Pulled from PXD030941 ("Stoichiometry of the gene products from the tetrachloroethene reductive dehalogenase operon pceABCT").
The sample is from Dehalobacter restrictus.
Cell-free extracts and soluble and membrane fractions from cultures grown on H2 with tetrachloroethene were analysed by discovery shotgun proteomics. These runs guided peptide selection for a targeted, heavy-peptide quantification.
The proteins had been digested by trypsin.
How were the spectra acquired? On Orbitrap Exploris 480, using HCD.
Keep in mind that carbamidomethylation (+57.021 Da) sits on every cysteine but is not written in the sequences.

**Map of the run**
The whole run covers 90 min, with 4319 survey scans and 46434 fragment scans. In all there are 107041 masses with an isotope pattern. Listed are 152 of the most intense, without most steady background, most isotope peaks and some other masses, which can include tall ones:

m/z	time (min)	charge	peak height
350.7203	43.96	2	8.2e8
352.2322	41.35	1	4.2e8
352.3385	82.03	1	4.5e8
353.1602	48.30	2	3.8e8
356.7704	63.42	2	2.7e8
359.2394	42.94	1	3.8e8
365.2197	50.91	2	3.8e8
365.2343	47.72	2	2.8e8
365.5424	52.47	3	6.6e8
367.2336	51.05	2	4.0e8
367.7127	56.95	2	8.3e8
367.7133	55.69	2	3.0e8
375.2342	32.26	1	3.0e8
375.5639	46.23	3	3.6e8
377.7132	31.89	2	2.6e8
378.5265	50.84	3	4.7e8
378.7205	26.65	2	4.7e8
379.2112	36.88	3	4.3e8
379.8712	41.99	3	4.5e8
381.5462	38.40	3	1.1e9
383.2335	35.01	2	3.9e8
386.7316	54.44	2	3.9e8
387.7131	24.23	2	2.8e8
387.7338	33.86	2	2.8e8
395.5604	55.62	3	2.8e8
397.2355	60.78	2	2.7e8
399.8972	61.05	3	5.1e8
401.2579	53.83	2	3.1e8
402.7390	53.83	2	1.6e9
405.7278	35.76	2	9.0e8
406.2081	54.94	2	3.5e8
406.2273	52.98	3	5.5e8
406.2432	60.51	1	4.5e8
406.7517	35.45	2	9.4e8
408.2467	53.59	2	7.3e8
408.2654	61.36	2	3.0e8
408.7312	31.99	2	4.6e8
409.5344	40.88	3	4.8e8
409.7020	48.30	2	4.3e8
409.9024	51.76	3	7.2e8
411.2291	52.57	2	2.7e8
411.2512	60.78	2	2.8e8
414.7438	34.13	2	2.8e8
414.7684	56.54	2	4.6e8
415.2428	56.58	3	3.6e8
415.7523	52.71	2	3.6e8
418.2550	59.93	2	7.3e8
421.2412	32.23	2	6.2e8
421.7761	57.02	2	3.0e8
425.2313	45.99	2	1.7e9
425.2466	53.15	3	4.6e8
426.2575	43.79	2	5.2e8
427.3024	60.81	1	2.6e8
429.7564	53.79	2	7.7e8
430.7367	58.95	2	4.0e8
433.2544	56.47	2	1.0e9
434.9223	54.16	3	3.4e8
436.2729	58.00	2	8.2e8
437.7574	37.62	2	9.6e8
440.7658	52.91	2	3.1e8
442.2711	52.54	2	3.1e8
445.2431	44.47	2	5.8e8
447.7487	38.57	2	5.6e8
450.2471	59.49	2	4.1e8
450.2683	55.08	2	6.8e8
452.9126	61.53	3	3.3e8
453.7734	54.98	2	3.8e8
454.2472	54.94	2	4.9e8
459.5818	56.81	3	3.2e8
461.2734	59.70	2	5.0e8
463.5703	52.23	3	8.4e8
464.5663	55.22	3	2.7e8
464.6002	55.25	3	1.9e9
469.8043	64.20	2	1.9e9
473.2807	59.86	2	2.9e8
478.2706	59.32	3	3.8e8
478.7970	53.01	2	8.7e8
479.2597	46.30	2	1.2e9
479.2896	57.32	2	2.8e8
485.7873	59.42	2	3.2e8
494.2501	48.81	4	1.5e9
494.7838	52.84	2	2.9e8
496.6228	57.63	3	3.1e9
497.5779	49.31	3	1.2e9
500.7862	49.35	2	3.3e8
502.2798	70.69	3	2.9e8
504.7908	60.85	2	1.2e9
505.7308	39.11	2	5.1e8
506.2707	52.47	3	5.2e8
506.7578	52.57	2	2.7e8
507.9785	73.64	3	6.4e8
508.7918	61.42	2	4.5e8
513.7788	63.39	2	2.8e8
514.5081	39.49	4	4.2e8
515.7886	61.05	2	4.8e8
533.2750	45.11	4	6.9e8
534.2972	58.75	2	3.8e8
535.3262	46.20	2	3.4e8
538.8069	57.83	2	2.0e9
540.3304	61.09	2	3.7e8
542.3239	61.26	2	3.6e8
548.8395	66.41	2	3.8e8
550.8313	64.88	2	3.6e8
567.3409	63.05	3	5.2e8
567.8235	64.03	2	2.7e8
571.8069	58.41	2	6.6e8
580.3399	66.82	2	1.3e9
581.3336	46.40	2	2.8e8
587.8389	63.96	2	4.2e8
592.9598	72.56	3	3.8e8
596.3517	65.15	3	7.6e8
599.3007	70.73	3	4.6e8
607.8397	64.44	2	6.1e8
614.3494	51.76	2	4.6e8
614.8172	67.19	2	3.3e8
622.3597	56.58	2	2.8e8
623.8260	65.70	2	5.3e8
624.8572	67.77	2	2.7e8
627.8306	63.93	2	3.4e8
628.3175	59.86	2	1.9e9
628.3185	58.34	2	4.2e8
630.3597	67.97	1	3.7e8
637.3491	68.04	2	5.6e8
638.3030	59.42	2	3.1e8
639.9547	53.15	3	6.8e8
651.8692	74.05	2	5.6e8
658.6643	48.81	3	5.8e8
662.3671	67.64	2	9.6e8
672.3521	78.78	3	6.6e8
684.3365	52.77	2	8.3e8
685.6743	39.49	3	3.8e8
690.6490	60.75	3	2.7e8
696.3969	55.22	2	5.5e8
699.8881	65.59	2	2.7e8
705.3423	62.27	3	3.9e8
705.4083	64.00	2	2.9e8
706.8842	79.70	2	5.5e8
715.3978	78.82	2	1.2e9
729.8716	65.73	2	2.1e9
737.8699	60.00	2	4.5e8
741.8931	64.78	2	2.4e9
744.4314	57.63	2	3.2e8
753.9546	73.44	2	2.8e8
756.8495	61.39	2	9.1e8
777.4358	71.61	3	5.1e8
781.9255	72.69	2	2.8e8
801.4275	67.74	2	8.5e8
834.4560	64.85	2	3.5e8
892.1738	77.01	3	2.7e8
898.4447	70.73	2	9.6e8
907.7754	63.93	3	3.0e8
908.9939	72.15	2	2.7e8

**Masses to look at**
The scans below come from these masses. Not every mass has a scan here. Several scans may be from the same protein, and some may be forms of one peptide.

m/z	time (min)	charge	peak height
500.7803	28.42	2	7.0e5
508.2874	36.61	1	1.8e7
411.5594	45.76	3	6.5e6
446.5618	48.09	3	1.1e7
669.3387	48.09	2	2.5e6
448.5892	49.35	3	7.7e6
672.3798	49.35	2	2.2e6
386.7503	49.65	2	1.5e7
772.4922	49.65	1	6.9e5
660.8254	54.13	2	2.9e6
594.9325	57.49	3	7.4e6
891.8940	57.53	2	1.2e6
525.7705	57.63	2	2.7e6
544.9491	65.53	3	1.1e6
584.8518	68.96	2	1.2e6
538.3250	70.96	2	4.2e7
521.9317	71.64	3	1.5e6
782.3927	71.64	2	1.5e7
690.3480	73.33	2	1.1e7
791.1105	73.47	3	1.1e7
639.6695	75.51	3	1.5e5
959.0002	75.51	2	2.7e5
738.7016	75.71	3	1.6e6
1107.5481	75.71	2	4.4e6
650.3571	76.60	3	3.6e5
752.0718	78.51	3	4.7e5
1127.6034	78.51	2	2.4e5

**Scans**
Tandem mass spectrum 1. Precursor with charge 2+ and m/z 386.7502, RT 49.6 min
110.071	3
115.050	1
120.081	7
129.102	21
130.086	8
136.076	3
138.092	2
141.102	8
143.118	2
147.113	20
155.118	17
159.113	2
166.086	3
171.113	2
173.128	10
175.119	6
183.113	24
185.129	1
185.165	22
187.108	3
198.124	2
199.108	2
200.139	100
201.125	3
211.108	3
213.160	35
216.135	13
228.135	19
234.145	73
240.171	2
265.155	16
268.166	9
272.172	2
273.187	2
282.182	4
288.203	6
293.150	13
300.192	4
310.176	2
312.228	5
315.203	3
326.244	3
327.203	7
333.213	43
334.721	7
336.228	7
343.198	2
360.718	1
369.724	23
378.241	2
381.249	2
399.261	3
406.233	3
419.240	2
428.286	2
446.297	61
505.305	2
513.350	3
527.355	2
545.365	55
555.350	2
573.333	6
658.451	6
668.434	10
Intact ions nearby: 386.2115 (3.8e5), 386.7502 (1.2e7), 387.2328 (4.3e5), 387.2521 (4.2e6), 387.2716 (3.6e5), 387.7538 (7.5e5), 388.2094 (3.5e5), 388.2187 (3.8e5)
Ion assignments: y1 +K 147.11; y2 +S 234.15; y3 +V 333.21; y4 +L 446.30; y5 +V 545.37; y5^2 273.19; y6 +L 658.45; b2 +NL 228.14; b3 +V 327.20; y1-18 129.10; y1-17 130.09; y2-18 216.14; y3-18 315.20; y4-18 428.29; y5-18 527.36; b2-17 211.11; b3-17 310.18; a2 200.14; precursor-17^2 378.24; int VS-28 159.11; int LV-28 185.17; int VS 187.11; int LV 213.16; int LVS-18 282.18; int LVS 300.19; int VLV 312.23; int LVL 326.24; int VLVS 399.26
Proposed sequence: NLVLVSK
Match confidence: 0.99
Competing matches: none close

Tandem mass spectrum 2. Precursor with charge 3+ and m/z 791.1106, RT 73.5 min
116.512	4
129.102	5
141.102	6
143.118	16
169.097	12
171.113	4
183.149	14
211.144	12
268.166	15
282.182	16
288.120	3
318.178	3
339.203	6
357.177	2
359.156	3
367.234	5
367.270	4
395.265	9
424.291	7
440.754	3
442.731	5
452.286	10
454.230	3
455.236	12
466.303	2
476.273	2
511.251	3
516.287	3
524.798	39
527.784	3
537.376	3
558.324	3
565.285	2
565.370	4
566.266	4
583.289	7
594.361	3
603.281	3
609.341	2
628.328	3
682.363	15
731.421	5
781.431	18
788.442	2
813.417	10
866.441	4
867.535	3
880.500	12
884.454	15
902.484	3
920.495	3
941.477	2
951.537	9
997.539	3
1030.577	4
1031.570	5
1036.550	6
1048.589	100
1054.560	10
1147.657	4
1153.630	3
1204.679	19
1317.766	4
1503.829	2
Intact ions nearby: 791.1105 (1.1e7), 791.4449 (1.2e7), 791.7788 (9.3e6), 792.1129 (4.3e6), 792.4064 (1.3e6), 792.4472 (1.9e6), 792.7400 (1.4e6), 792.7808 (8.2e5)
Ion assignments: y3 +GNK 318.18; y4 +H 455.24; y5 +Q 583.29; y6 +V 682.36; y7 +V 781.43; y8 +V 880.50; y8^2 440.75; y9 +A 951.54; y9^2 476.27; y10 +P 1048.59; y10^2 524.80; y11 +V 1147.66; y12 +G 1204.68; y13 +L 1317.77; y15 +DA 1503.83; b2 +GI 171.11; b3 +P 268.17; b5 +LA 452.29; b6 +L 565.37; b11 1054.56; y1-18 129.10; y5-17 566.27; y10-17 1031.57; y10-17^2 516.29; b11-18 1036.55; a2 143.12; a5 424.29; a6 537.38; int PA-28 141.10; int PA 169.10; int IP-28 183.15; int IP 211.14; int PLA 282.18; int TAD 288.12; int DALG 357.18; int TADA 359.16; int LGVP 367.23; int IPLA 395.27; int PAVVV 466.30; int PAVVVQ 594.36
Proposed sequence: GIPLALMTADALGVPAVVVQHGNK
Match confidence: 0.99
Competing matches: none close

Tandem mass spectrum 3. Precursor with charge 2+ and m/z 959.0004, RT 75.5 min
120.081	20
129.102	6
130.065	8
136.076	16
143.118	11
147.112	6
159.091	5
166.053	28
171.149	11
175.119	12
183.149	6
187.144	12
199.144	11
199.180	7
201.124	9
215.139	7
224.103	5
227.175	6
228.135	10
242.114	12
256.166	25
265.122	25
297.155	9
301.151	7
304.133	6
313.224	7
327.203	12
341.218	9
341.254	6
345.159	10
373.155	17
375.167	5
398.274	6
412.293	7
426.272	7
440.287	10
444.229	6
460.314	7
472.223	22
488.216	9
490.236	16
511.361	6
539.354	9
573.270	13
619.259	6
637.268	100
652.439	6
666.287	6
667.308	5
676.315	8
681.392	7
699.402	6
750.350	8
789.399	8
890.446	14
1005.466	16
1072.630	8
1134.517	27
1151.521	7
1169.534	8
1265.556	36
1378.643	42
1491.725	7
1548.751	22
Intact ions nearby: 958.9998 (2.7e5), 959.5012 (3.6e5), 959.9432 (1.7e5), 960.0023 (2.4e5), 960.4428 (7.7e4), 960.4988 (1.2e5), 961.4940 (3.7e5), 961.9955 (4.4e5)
Ion assignments: y1 +R 175.12; y4 +NNS 490.24; y5 +W 676.32; y6 +L 789.40; y7 +T 890.45; y8 +D 1005.47; y9 +E 1134.52; y10 +M 1265.56; y11 +L 1378.64; y12 +I 1491.73; y13 +G 1548.75; b2 +VV 199.14; b3 +G 256.17; b5 +LG 426.27; b6 +I 539.35; b7 +L 652.44; y4-18 472.22; a2 171.15; a5 398.27; a6 511.36; int GLG 228.14; int VGLG 327.20; int GLGI 341.22; immonium W 159.09
Proposed sequence: VVGLGILMEDTLWNNSR
Match confidence: 0.99
Competing matches: none close

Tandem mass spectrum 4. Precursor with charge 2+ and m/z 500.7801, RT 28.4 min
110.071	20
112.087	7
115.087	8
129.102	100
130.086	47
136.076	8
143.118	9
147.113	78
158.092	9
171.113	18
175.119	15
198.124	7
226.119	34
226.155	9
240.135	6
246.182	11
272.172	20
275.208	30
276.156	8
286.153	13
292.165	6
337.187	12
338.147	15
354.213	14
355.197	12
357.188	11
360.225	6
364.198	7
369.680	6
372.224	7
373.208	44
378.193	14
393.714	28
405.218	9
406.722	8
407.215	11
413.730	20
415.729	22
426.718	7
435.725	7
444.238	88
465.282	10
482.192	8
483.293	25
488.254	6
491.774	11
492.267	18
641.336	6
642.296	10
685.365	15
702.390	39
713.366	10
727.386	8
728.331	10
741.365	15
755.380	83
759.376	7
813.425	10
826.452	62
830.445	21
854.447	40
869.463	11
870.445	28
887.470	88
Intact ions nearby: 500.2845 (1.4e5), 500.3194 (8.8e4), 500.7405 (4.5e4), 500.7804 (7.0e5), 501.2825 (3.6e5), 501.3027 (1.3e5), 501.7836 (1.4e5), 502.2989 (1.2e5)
Ion assignments: y1 +K 147.11; y2 +V 246.18; y3 +N 360.23; y6 +GRE 702.39; y7 +Q 830.45; y7^2 415.73; y8 +G 887.47; y8^2 444.24; b2 +LG 171.11; b6 641.34; b7 +N 755.38; b7^2 378.19; b8 +V 854.45; y1-18 129.10; y1-17 130.09; y6-17 685.37; y7-17 813.43; y7-18^2 406.72; y7-17^2 407.22; y8-18 869.46; y8-17 870.45; y8-17^2 435.73; b7-17^2 369.68; a2 143.12; a7 727.39; a8 826.45; precursor-18^2 491.77; precursor-17^2 492.27; int RE 286.15; immonium R-17 112.09
Proposed sequence: LGQGRENVK
Match confidence: 0.99
Competing matches: none close

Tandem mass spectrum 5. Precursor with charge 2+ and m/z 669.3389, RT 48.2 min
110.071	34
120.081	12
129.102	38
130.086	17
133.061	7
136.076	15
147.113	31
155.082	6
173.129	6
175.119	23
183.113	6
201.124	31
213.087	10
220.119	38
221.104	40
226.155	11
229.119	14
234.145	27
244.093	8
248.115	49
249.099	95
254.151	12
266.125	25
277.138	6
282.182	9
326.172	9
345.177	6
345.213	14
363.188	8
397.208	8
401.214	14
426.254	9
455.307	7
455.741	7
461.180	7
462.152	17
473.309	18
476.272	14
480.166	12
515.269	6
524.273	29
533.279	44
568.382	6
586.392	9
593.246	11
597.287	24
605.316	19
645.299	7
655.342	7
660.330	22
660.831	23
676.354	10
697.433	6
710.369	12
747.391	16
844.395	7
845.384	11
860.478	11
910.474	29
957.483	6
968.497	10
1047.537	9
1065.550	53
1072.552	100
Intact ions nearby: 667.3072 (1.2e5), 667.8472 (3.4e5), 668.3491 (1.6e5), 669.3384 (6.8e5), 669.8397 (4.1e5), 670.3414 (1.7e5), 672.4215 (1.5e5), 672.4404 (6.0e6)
Ion assignments: y1 +K 147.11; y2 +S 234.15; y3 +E 363.19; y4 +I 476.27; y5 +E 605.32; y6 +A 676.35; y7 +A 747.39; y8 +I 860.48; y10 +PD 1072.55; b2 +QH 266.13; y1-18 129.10; y1-17 130.09; y3-18 345.18; b2-18 248.12; b2-17 249.10; b4-17 461.18; b6-17 645.30; b8-18 844.40; b8-17 845.38; b9-18 957.48; precursor-18^2 660.33; precursor-17^2 660.83; int DI-28 201.12; int PD 213.09; int DI 229.12; int PDI 326.17; int PDIA 397.21; int PDIAAE 597.29; immonium H 110.07
Proposed sequence: QHPDIAAEIESK
Match confidence: 0.99
Competing matches: none close

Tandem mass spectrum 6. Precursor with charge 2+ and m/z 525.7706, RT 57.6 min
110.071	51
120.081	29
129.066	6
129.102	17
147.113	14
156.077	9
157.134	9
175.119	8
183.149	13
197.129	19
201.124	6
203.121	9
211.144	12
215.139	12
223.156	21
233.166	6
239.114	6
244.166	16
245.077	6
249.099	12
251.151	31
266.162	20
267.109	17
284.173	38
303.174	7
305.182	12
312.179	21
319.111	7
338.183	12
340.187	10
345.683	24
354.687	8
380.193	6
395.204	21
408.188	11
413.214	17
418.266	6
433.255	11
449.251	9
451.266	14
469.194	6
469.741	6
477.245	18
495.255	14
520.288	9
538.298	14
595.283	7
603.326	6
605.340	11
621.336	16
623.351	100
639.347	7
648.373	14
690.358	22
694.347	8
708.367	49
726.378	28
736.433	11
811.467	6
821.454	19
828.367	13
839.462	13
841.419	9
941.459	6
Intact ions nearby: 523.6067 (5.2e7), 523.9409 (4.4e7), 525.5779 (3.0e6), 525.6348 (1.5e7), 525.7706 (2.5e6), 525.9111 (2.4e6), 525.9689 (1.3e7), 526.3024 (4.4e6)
Ion assignments: y1 +K 147.11; y3 +TG 305.18; y4 +I 418.27; y6 +MV 648.37; y1-18 129.10
Proposed sequence: GDMVMVITGK
Match confidence: 0.90
Competing matches: none close
Probably co-isolated: HISISTSLIPIEHK, 3+, precursor 525.63. Ions: b2 251.15; y2 284.17; b3 338.18; y3 413.21; b4 451.27; b5 538.30; y5 623.35; b6 639.35; b7 726.38; y6 736.43; b8 839.46

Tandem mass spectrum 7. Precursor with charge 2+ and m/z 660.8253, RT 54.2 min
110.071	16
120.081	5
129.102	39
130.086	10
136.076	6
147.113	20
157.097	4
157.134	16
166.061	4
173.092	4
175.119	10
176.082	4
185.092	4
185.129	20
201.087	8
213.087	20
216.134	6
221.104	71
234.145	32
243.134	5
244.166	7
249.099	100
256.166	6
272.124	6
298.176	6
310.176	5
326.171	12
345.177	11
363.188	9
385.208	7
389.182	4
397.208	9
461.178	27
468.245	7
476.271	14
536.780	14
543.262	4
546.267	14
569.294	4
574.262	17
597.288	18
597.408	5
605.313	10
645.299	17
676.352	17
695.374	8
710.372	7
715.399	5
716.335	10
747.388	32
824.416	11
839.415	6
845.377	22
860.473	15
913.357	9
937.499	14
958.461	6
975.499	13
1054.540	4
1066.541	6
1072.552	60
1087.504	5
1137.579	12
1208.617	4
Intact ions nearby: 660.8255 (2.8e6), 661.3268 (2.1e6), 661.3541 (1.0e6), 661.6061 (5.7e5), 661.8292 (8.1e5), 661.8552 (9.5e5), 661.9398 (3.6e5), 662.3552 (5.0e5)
Compared with scan 5, the neutral mass is about 17.03 Da lighter. The peaks in common include scan 5's y2, y3, y4, y5, y6, y7, y8 and y10. Moved by the same mass: that scan's b2 to 249.10.
Ion assignments: y1 +K 147.11; y2 +S 234.15; y3 +E 363.19; y4 +I 476.27; y5 +E 605.31; y6 +A 676.35; y7 +A 747.39; y8 +I 860.47; y9 +D 975.50; y10 +P 1072.55; y10^2 536.78; b2 +[-17.0265]-QH 249.10; b4 +PD 461.18; b5 +I 574.26; b6 +A 645.30; b7 +A 716.34; b8 +E 845.38; b9 +I 958.46; b10 +E 1087.50; y1-18 129.10; y1-17 130.09; y2-18 216.13; y3-18 345.18; y10-18 1054.54; a2 221.10; a5 546.27; int IA-28 157.13; int AE-28 173.09; int PD-28 185.09; int IA 185.13; int AE 201.09; int PD 213.09; int EI 243.13; int IAA 256.17; int AAE 272.12; int PDI 326.17; int IAAE 385.21; int PDIA 397.21; int PDIAA 468.25; int PDIAAE 597.29; immonium H 110.07
Proposed sequence: [-17.0265]-QHPDIAAEIESK
Match confidence: 0.99
Competing matches: none close

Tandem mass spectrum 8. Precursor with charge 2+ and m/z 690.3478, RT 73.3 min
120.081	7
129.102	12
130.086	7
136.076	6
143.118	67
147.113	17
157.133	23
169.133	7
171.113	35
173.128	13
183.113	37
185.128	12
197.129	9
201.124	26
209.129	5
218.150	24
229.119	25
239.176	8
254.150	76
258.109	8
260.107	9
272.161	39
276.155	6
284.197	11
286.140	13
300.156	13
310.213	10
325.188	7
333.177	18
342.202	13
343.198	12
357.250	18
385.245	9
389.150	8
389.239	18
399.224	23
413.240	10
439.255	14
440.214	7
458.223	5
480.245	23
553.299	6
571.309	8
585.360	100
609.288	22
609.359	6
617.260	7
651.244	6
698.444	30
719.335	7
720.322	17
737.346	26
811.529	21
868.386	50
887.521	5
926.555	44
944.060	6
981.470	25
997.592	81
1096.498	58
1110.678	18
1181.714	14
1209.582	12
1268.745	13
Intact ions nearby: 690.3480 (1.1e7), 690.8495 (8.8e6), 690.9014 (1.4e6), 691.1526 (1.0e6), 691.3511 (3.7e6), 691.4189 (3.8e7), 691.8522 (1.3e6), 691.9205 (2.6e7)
Ion assignments: y1 +K 147.11; y2 +A 218.15; y3 +D 333.18; y4 +F 480.25; y5 +E 609.29; y6 +Q 737.35; y7 +M 868.39; y8 +L 981.47; y9 +D 1096.50; y10 +I 1209.58; b2 +GL 171.11; b3 +I 284.20; b4 +D 399.22; y1-18 129.10; y1-17 130.09; y2-17 201.12; y6-18 719.34; y6-17 720.32; a2 143.12; int LID 342.20; int MQE 389.15; immonium F 120.08
Proposed sequence: GLIDLMQEFDAK
Match confidence: 0.99
Competing matches: none close

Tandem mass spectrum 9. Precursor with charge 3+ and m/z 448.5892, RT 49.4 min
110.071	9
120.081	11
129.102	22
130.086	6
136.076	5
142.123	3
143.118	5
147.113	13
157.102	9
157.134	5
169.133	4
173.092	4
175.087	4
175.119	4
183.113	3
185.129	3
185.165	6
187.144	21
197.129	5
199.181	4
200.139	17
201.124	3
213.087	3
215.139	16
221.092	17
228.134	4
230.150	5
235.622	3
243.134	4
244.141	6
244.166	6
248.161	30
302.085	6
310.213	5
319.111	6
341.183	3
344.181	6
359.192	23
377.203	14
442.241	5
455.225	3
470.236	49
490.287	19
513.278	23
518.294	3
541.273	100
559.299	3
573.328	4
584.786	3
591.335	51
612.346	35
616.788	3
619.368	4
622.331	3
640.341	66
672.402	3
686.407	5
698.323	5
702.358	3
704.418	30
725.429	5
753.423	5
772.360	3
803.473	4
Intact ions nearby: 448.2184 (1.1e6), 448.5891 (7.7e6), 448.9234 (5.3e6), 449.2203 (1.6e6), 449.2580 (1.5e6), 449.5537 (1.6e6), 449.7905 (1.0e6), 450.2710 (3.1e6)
Ion assignments: y1 +K 147.11; y2 +T 248.16; y3 +E 377.20; y4 +I 490.29; y5 +T 591.34; y6 +I 704.42; b2 +RS 244.14; b4 +PE 470.24; b4^2 235.62; b5 +A 541.27; b6 +V 640.34; b7 +I 753.42; y1-18 129.10; y1-17 130.09; y2-18 230.15; y3-18 359.19; y5-18 573.33; y6-18 686.41; b6-18 622.33; a4 442.24; a5 513.28; a6 612.35; a7 725.43; int IT-28 187.14; int IT-18 197.13; int IT 215.14; int IE 243.13; int TIE 344.18
Proposed sequence: RSPEAVITIETK
Match confidence: 0.99
Competing matches: none close

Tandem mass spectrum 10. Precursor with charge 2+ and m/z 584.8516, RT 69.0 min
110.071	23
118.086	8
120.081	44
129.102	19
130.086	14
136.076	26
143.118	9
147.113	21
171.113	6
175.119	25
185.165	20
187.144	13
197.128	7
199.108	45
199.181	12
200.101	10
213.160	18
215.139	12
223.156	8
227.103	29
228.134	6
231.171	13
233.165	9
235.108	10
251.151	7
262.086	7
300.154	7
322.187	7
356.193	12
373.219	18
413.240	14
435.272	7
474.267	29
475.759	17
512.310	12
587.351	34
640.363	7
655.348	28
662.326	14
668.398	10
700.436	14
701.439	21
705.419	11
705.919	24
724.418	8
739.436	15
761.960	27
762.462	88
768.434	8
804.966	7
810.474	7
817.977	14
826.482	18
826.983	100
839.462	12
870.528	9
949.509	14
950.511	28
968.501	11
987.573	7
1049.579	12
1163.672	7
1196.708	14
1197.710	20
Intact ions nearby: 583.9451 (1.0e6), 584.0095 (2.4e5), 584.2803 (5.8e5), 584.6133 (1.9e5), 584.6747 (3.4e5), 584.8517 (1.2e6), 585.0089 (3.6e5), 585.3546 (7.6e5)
Ion assignments: y1 +V 118.09; y2 +I 231.17; b2 +VL 213.16; b4 +AE 413.24; b5 +V 512.31; b7 +VG 668.40; b8 +A 739.44; b9 +A 810.47; y7-17 640.36; a2 185.17
Proposed sequence: VLAEVVGAAQIV
Match confidence: 0.90
Competing matches: none close

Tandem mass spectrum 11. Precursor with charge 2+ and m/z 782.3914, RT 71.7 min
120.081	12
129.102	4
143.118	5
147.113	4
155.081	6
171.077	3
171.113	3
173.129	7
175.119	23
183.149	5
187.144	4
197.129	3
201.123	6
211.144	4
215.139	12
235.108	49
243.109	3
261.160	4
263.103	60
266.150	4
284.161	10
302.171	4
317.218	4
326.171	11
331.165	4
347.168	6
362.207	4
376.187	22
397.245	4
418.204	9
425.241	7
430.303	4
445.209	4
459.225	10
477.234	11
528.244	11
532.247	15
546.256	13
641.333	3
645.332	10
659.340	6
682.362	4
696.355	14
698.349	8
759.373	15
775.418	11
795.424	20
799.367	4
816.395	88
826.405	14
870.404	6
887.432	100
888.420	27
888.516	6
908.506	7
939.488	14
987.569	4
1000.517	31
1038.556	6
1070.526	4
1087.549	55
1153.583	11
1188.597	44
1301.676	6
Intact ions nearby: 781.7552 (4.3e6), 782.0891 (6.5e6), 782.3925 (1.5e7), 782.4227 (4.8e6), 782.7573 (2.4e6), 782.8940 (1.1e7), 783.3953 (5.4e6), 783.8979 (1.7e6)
Ion assignments: y1 +R 175.12; y3 +GD 347.17; y4 +A 418.20; y5 +N 532.25; y6 +L 645.33; y7 +N 759.37; y8 +G 816.40; y9 +A 887.43; y10 +L 1000.52; y11 +S 1087.55; y12 +T 1188.60; y13 +L 1301.68; b2 +DF 263.10; b3 +L 376.19; b4 +T 477.23; y8-17 799.37; y9-17 870.40; y11-17 1070.53; b4-18 459.23; b5-18 546.26; b6-18 659.34; a2 235.11; int SL-28 173.13; int LT-28 187.14; int LT-18 197.13; int SL 201.12; int LT 215.14; int AGN 243.11; int FL 261.16; int LTS-18 284.16; int LTS 302.17; int FLT 362.21; immonium F 120.08
Proposed sequence: DFLTSLAGNLNAGDR
Match confidence: 0.99
Competing matches: none close

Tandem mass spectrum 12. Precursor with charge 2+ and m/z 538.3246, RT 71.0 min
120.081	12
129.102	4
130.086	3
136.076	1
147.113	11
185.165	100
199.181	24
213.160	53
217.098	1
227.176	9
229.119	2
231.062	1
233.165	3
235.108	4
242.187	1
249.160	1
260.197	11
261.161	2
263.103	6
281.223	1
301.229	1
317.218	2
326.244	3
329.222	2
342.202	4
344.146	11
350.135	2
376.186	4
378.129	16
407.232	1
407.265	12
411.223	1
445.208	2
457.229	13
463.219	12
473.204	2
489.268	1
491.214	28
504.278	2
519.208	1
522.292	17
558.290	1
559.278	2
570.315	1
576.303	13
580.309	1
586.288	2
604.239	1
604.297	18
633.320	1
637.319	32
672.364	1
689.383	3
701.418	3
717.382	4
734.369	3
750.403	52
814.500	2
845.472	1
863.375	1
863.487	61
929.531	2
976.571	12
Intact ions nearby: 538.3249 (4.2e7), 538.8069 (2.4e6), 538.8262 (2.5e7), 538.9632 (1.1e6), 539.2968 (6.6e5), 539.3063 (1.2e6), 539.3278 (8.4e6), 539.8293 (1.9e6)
Ion assignments: y1 +K 147.11; y2 +I 260.20; y3 +F 407.27; y4 +D 522.29; y5 +D 637.32; y6 +I 750.40; y7 +I 863.49; y8 +L 976.57; b2 +VL 213.16; b3 +I 326.24; b8 929.53; y1-18 129.10; y1-17 130.09; y2-18 242.19; y4-18 504.28; y7-18 845.47; a2 185.17; int LI-28 199.18; int LI 227.18; int ID 229.12; int DD 231.06; int FI-28 233.17; int DF-28 235.11; int FI 261.16; int DF 263.10; int IID 342.20; int IDD 344.15; int DFI 376.19; int DDF 378.13; int IIDD 457.23; int IDDF 491.21; immonium F 120.08
Proposed sequence: VLIIDDFIK
Match confidence: 0.99
Competing matches: none close

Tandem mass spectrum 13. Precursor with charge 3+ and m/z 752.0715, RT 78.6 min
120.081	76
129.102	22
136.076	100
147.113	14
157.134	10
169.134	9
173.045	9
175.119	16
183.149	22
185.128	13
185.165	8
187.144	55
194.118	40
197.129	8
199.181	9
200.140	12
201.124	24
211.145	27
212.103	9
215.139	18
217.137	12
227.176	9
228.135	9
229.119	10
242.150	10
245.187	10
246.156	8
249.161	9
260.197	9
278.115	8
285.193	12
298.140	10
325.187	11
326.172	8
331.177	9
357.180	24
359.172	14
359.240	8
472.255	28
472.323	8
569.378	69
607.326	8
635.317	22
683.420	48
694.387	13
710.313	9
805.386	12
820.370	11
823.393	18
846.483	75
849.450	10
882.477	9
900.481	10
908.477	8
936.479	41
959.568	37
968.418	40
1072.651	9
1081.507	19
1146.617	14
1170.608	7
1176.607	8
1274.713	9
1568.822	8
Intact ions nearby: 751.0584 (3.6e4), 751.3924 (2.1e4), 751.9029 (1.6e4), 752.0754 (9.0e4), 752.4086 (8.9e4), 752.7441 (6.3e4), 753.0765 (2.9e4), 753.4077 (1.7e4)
Ion assignments: y1 +R 175.12; y2 +A 246.16; y3 +I 359.24; y4 +I 472.32; y5 +P 569.38; y5^2 285.19; y6 +N 683.42; y7 +Y 846.48; y8 +L 959.57; y9 +I 1072.65; y11 +SD 1274.71; y13 +YM 1568.82; b2 +TL 215.14; b8 849.45; b2-18 197.13; a2 187.14; int IA-28 157.13; int LP-28 183.15; int IA 185.13; int IL-28 199.18; int DI-28 201.12; int LP 211.15; int NP 212.10; int IL 227.18; int DI 229.12; int YN 278.12; int NPI 325.19; int PGGF 359.17; int PGGFL 472.26; int PGGFLY 635.32; immonium F 120.08; immonium Y 136.08
Proposed sequence: TLPGGFLYMSDILYNPIIAR
Match confidence: 0.99
Competing matches: none close

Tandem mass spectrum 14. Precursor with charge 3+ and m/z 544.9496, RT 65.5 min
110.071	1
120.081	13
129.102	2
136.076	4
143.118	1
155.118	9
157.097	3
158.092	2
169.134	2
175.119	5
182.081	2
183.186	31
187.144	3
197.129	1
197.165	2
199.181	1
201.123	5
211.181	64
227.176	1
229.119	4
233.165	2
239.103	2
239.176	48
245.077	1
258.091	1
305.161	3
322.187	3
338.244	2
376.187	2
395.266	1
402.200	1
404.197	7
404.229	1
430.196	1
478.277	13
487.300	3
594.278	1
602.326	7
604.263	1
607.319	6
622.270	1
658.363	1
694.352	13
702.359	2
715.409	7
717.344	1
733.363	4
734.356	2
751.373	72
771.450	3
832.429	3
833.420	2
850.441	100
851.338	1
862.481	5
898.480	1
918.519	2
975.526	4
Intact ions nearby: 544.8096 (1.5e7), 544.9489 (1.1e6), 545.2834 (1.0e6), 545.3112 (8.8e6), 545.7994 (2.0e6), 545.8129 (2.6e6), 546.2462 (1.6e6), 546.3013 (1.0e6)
Ion assignments: y3 +PCK 404.20; y6 +ANI 702.36; y8 +PV 898.48; b5 622.27; y1-18 129.10; b2-18 197.13; b5-18 604.26; b6-18 717.34; a2 187.14; a5 594.28; immonium Y 136.08
Proposed sequence: TLEDYLPVANIPCK
Match confidence: 0.60
Competing matches: another sequence or form, probability 0.40
Probably co-isolated: DLFIDIQAR, 2+, precursor 545.80. Ions: y1 175.12; b2 229.12; b3 376.19; y4 487.30; y5 602.33; y6 715.41; y7 862.48

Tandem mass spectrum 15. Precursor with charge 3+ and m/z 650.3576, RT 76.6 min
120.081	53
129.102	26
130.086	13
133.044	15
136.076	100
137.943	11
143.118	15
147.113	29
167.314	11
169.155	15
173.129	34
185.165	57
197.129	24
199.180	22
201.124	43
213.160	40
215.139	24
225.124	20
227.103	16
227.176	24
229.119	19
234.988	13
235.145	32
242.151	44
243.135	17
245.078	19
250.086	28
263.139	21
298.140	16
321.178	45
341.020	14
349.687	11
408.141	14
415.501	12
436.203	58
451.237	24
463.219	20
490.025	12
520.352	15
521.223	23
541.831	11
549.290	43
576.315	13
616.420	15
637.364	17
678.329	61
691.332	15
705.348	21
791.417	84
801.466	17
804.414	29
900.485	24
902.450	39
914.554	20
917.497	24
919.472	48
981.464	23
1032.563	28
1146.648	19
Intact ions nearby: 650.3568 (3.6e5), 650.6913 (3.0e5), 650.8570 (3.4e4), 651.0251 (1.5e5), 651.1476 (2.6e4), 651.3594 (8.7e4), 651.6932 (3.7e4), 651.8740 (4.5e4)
Ion assignments: y1 +K 147.11; y3 +SS 321.18; y4 +D 436.20; y5 +I 549.29; y6 +E 678.33; y7 +L 791.42; y8 +Q 919.47; y9 +L 1032.56; b2 +LV 213.16; b7 804.41; b8 +L 917.50; y1-18 129.10; y1-17 130.09; y8-17 902.45; y8-18^2 451.24; a2 185.17; int LL-28 199.18; int VE-28 201.12; int LE-28 215.14; int LE-18 225.12; int LL 227.18; int VE 229.12; int LQ 242.15; int LE 243.14; int ED 245.08; int EDY 408.14; int DYLA 463.22; int EDYL 521.22; immonium Y 136.08
Proposed sequence: LVEDYLALLQLEIDSSK
Match confidence: 0.99
Competing matches: none close

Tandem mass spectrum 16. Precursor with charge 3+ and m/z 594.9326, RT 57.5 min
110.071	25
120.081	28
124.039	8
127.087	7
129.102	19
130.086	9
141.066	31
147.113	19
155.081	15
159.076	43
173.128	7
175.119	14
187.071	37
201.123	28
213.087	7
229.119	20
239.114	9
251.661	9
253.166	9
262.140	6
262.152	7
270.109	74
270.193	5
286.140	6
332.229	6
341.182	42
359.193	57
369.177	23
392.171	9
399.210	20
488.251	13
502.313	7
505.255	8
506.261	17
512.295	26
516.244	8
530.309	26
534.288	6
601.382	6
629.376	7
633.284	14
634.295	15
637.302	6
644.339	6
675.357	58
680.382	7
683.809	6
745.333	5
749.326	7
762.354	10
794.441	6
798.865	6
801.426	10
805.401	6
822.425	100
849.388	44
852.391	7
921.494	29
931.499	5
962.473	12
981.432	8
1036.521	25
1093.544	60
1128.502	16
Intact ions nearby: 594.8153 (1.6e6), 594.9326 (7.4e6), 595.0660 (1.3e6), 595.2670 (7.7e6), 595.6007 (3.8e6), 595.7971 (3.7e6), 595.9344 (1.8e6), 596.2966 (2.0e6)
Ion assignments: y1 +K 147.11; y2 +D 262.14; y3 +P 359.19; y4 +F 506.26; y5 +M 637.30; y7 +SQ 852.39; y8 +E 981.43; y9 +F 1128.50; y10^2 +H 633.28; y11^2 +T 683.81; y12^2 +M 749.33; y13^2 +V 798.87; b2 +GE 187.07; b3 +V 286.14; y1-18 129.10; y1-17 130.09; y3-18 341.18; y4-18 488.25; a2 159.08; immonium H 110.07; immonium F 120.08
Proposed sequence: GEVMTHFESQMFPDK
Match confidence: 0.99
Competing matches: none close
Probably co-isolated: IRPYVGDSSLEINHFLSDGKK, 4+, precursor 594.56. Ions: b2 270.19; y3 332.23; b4 530.31; y5 534.29; b5 629.38; y7 794.44; b7 801.43; y8 931.50

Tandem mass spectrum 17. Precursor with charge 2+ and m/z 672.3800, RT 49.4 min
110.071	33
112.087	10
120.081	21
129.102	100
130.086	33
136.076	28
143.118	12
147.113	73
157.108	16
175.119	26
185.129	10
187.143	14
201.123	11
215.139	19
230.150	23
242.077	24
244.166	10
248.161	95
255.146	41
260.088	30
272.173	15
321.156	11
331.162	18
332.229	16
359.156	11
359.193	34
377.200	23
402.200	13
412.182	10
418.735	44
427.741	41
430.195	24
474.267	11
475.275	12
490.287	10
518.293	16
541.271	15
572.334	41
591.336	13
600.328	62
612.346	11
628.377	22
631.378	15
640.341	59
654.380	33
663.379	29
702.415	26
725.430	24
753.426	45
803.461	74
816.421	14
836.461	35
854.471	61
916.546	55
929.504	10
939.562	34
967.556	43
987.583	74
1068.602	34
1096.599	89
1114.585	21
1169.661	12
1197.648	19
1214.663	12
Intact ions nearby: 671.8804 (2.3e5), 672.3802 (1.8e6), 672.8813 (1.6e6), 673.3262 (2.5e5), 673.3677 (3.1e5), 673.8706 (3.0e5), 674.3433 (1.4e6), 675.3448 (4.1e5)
The same neutral mass as scan 9, in a different charge state and at about the same time. Recurring here: scan 9's b5, b6, b7, y1, y2, y3, y4 and y5.
Ion assignments: y1 +K 147.11; y2 +T 248.16; y3 +E 377.20; y4 +I 490.29; y5 +T 591.34; b5 541.27; b6 +V 640.34; b7 +I 753.43; b8 +T 854.47; b8^2 427.74; b9 +I 967.56; b10 +E 1096.60; b11 +T 1197.65; y1-18 129.10; y1-17 130.09; y2-18 230.15; y3-18 359.19; b8-18 836.46; b8-18^2 418.74; b9-18^2 475.28; a6 612.35; a7 725.43; a9 939.56; a10 1068.60; precursor-18^2 663.38; int IT-28 187.14; int IT 215.14; immonium R-17 112.09
Proposed sequence: RSPEAVITIETK
Match confidence: 0.99
Competing matches: none close

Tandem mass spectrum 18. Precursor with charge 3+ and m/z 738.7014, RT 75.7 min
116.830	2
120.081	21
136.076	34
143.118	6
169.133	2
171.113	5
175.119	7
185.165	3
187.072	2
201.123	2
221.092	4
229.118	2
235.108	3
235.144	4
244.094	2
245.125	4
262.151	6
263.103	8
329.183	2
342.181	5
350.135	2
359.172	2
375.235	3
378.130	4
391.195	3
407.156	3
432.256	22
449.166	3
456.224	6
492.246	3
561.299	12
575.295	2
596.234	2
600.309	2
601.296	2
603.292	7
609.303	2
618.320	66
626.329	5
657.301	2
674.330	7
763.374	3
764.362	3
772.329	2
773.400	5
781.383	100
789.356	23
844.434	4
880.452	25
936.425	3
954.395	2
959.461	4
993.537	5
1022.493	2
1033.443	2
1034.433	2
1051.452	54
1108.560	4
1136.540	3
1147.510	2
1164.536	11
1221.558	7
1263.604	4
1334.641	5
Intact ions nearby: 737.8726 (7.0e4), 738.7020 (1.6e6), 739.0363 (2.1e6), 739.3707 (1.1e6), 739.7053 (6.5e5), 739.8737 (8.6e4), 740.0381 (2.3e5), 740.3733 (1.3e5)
Ion assignments: y1 +R 175.12; y2 +S 262.15; y3 +I 375.24; y4 +G 432.26; y5 +E 561.30; y6 +G 618.32; y7 +Y 781.38; y7^2 391.20; y8 +V 880.45; y9 +L 993.54; y10 +D 1108.56; y18^2 1022.49; b2 +VA 171.11; b6 626.33; b7 +F 773.40; b8 +A 844.43; b9 +D 959.46; b11 +FD 1221.56; b12 +L 1334.64; y2-17 245.13; y6-18 600.31; y6-17 601.30; y7-18 763.37; y7-17 764.36; b6-17 609.30; a2 143.12; int AD 187.07; int IS 201.12; int YG 221.09; int DL 229.12; int DF-28 235.11; int GEG 244.09; int DF 263.10; int PPF 342.18; int YGE 350.14; int PFN 359.17; int DFD 378.13; int YGEG 407.16; int ADFD 449.17; int PPFN 456.22; int PPFNF 603.29; int PPFNFA 674.33; immonium F 120.08; immonium Y 136.08
Proposed sequence: VAPPFNFADFDLVYGEGISR
Match confidence: 0.99
Competing matches: none close

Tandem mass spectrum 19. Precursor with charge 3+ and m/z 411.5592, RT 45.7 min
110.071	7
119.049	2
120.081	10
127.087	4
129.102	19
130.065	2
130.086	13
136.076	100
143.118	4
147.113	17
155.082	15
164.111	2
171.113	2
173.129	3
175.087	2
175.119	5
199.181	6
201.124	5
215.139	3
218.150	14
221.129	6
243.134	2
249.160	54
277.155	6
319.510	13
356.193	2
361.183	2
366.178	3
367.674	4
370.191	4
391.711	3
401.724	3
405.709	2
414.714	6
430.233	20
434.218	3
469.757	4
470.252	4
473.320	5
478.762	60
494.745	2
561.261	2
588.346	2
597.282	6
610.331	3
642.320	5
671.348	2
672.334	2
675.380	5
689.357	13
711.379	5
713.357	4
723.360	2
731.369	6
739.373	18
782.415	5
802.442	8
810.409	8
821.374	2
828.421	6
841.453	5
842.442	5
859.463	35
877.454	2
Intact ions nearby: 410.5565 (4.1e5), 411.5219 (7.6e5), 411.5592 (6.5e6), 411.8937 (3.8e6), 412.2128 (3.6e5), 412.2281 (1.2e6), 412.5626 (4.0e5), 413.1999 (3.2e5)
Ion assignments: y1 +K 147.11; y2 +A 218.15; y6 689.36; y7 +I 802.44; y7^2 401.72; y8 +G 859.46; y8^2 430.23; y9^2 +P 478.76; y9^3 319.51; b2 +YL 277.16; y1-18 129.10; y1-17 130.09; y2-17 201.12; y6-18 671.35; y6-17 672.33; y8-18 841.45; y8-17 842.44; y9-18^2 469.76; y9-17^2 470.25; b3-18 356.19; a2 249.16; int PG-28 127.09; int GI-28 143.12; int PG 155.08; int GI 171.11; int PGIGRE 610.33; immonium Y 136.08
Proposed sequence: YLPGIGREEAK
Match confidence: 0.99
Competing matches: none close

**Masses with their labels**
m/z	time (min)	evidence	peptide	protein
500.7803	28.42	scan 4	LGQGRENVK	recA
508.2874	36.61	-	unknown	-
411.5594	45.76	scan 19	YLPGIGREEAK	purR
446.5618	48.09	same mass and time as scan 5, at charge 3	QHPDIAAEIESK	recA
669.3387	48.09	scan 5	QHPDIAAEIESK	recA
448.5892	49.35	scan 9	RSPEAVITIETK	purR
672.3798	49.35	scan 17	RSPEAVITIETK	purR
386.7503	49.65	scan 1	NLVLVSK	recA
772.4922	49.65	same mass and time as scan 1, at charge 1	NLVLVSK	recA
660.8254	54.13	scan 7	[-17.0265]-QHPDIAAEIESK	recA
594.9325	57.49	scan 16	GEVMTHFESQMFPDK	Competence protein ComFB (A0A857DIJ9)
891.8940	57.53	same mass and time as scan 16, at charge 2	GEVMTHFESQMFPDK	Competence protein ComFB (A0A857DIJ9)
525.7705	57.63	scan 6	GDMVMVITGK	-
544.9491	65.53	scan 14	TLEDYLPVANIPCK (uncertain)	Competence protein ComFB (A0A857DIJ9), if the peptide is right
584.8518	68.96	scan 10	VLAEVVGAAQIV	Competence protein ComFB (A0A857DIJ9)
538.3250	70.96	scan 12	VLIIDDFIK	purR
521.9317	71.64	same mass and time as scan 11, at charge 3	DFLTSLAGNLNAGDR	purR
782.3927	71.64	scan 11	DFLTSLAGNLNAGDR	purR
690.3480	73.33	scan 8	GLIDLMQEFDAK	purR
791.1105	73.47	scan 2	GIPLALMTADALGVPAVVVQHGNK	purR
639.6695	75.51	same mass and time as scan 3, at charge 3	VVGLGILMEDTLWNNSR	purR
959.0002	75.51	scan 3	VVGLGILMEDTLWNNSR	purR
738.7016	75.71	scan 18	VAPPFNFADFDLVYGEGISR	recA
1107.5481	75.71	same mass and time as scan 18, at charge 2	VAPPFNFADFDLVYGEGISR	recA
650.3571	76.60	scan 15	LVEDYLALLQLEIDSSK	purR
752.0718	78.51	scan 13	TLPGGFLYMSDILYNPIIAR	purR
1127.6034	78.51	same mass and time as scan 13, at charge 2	TLPGGFLYMSDILYNPIIAR	purR

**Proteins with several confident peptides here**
- Scans 1, 4, 5, 7 and 18: 4 peptides of Protein RecA (recA, A0A857DHV0). These scans cover residues 252-271, 299-307, 312-323 and 326-332 of its 346 residues.
- Scans 2, 3, 8, 9, 11, 12, 13, 15, 17 and 19: 9 peptides of Pur operon repressor (purR, A0A857DEY4). These scans cover residues 69-114, 127-162, 197-205 and 212-257 of its 270 residues.
- Scans 10 and 16: 2 peptides of Competence protein ComFB (GQ588_06435, A0A857DIJ9). These scans cover residues 54-68 and 71-82 of its 95 residues. Scan 14 may belong here too.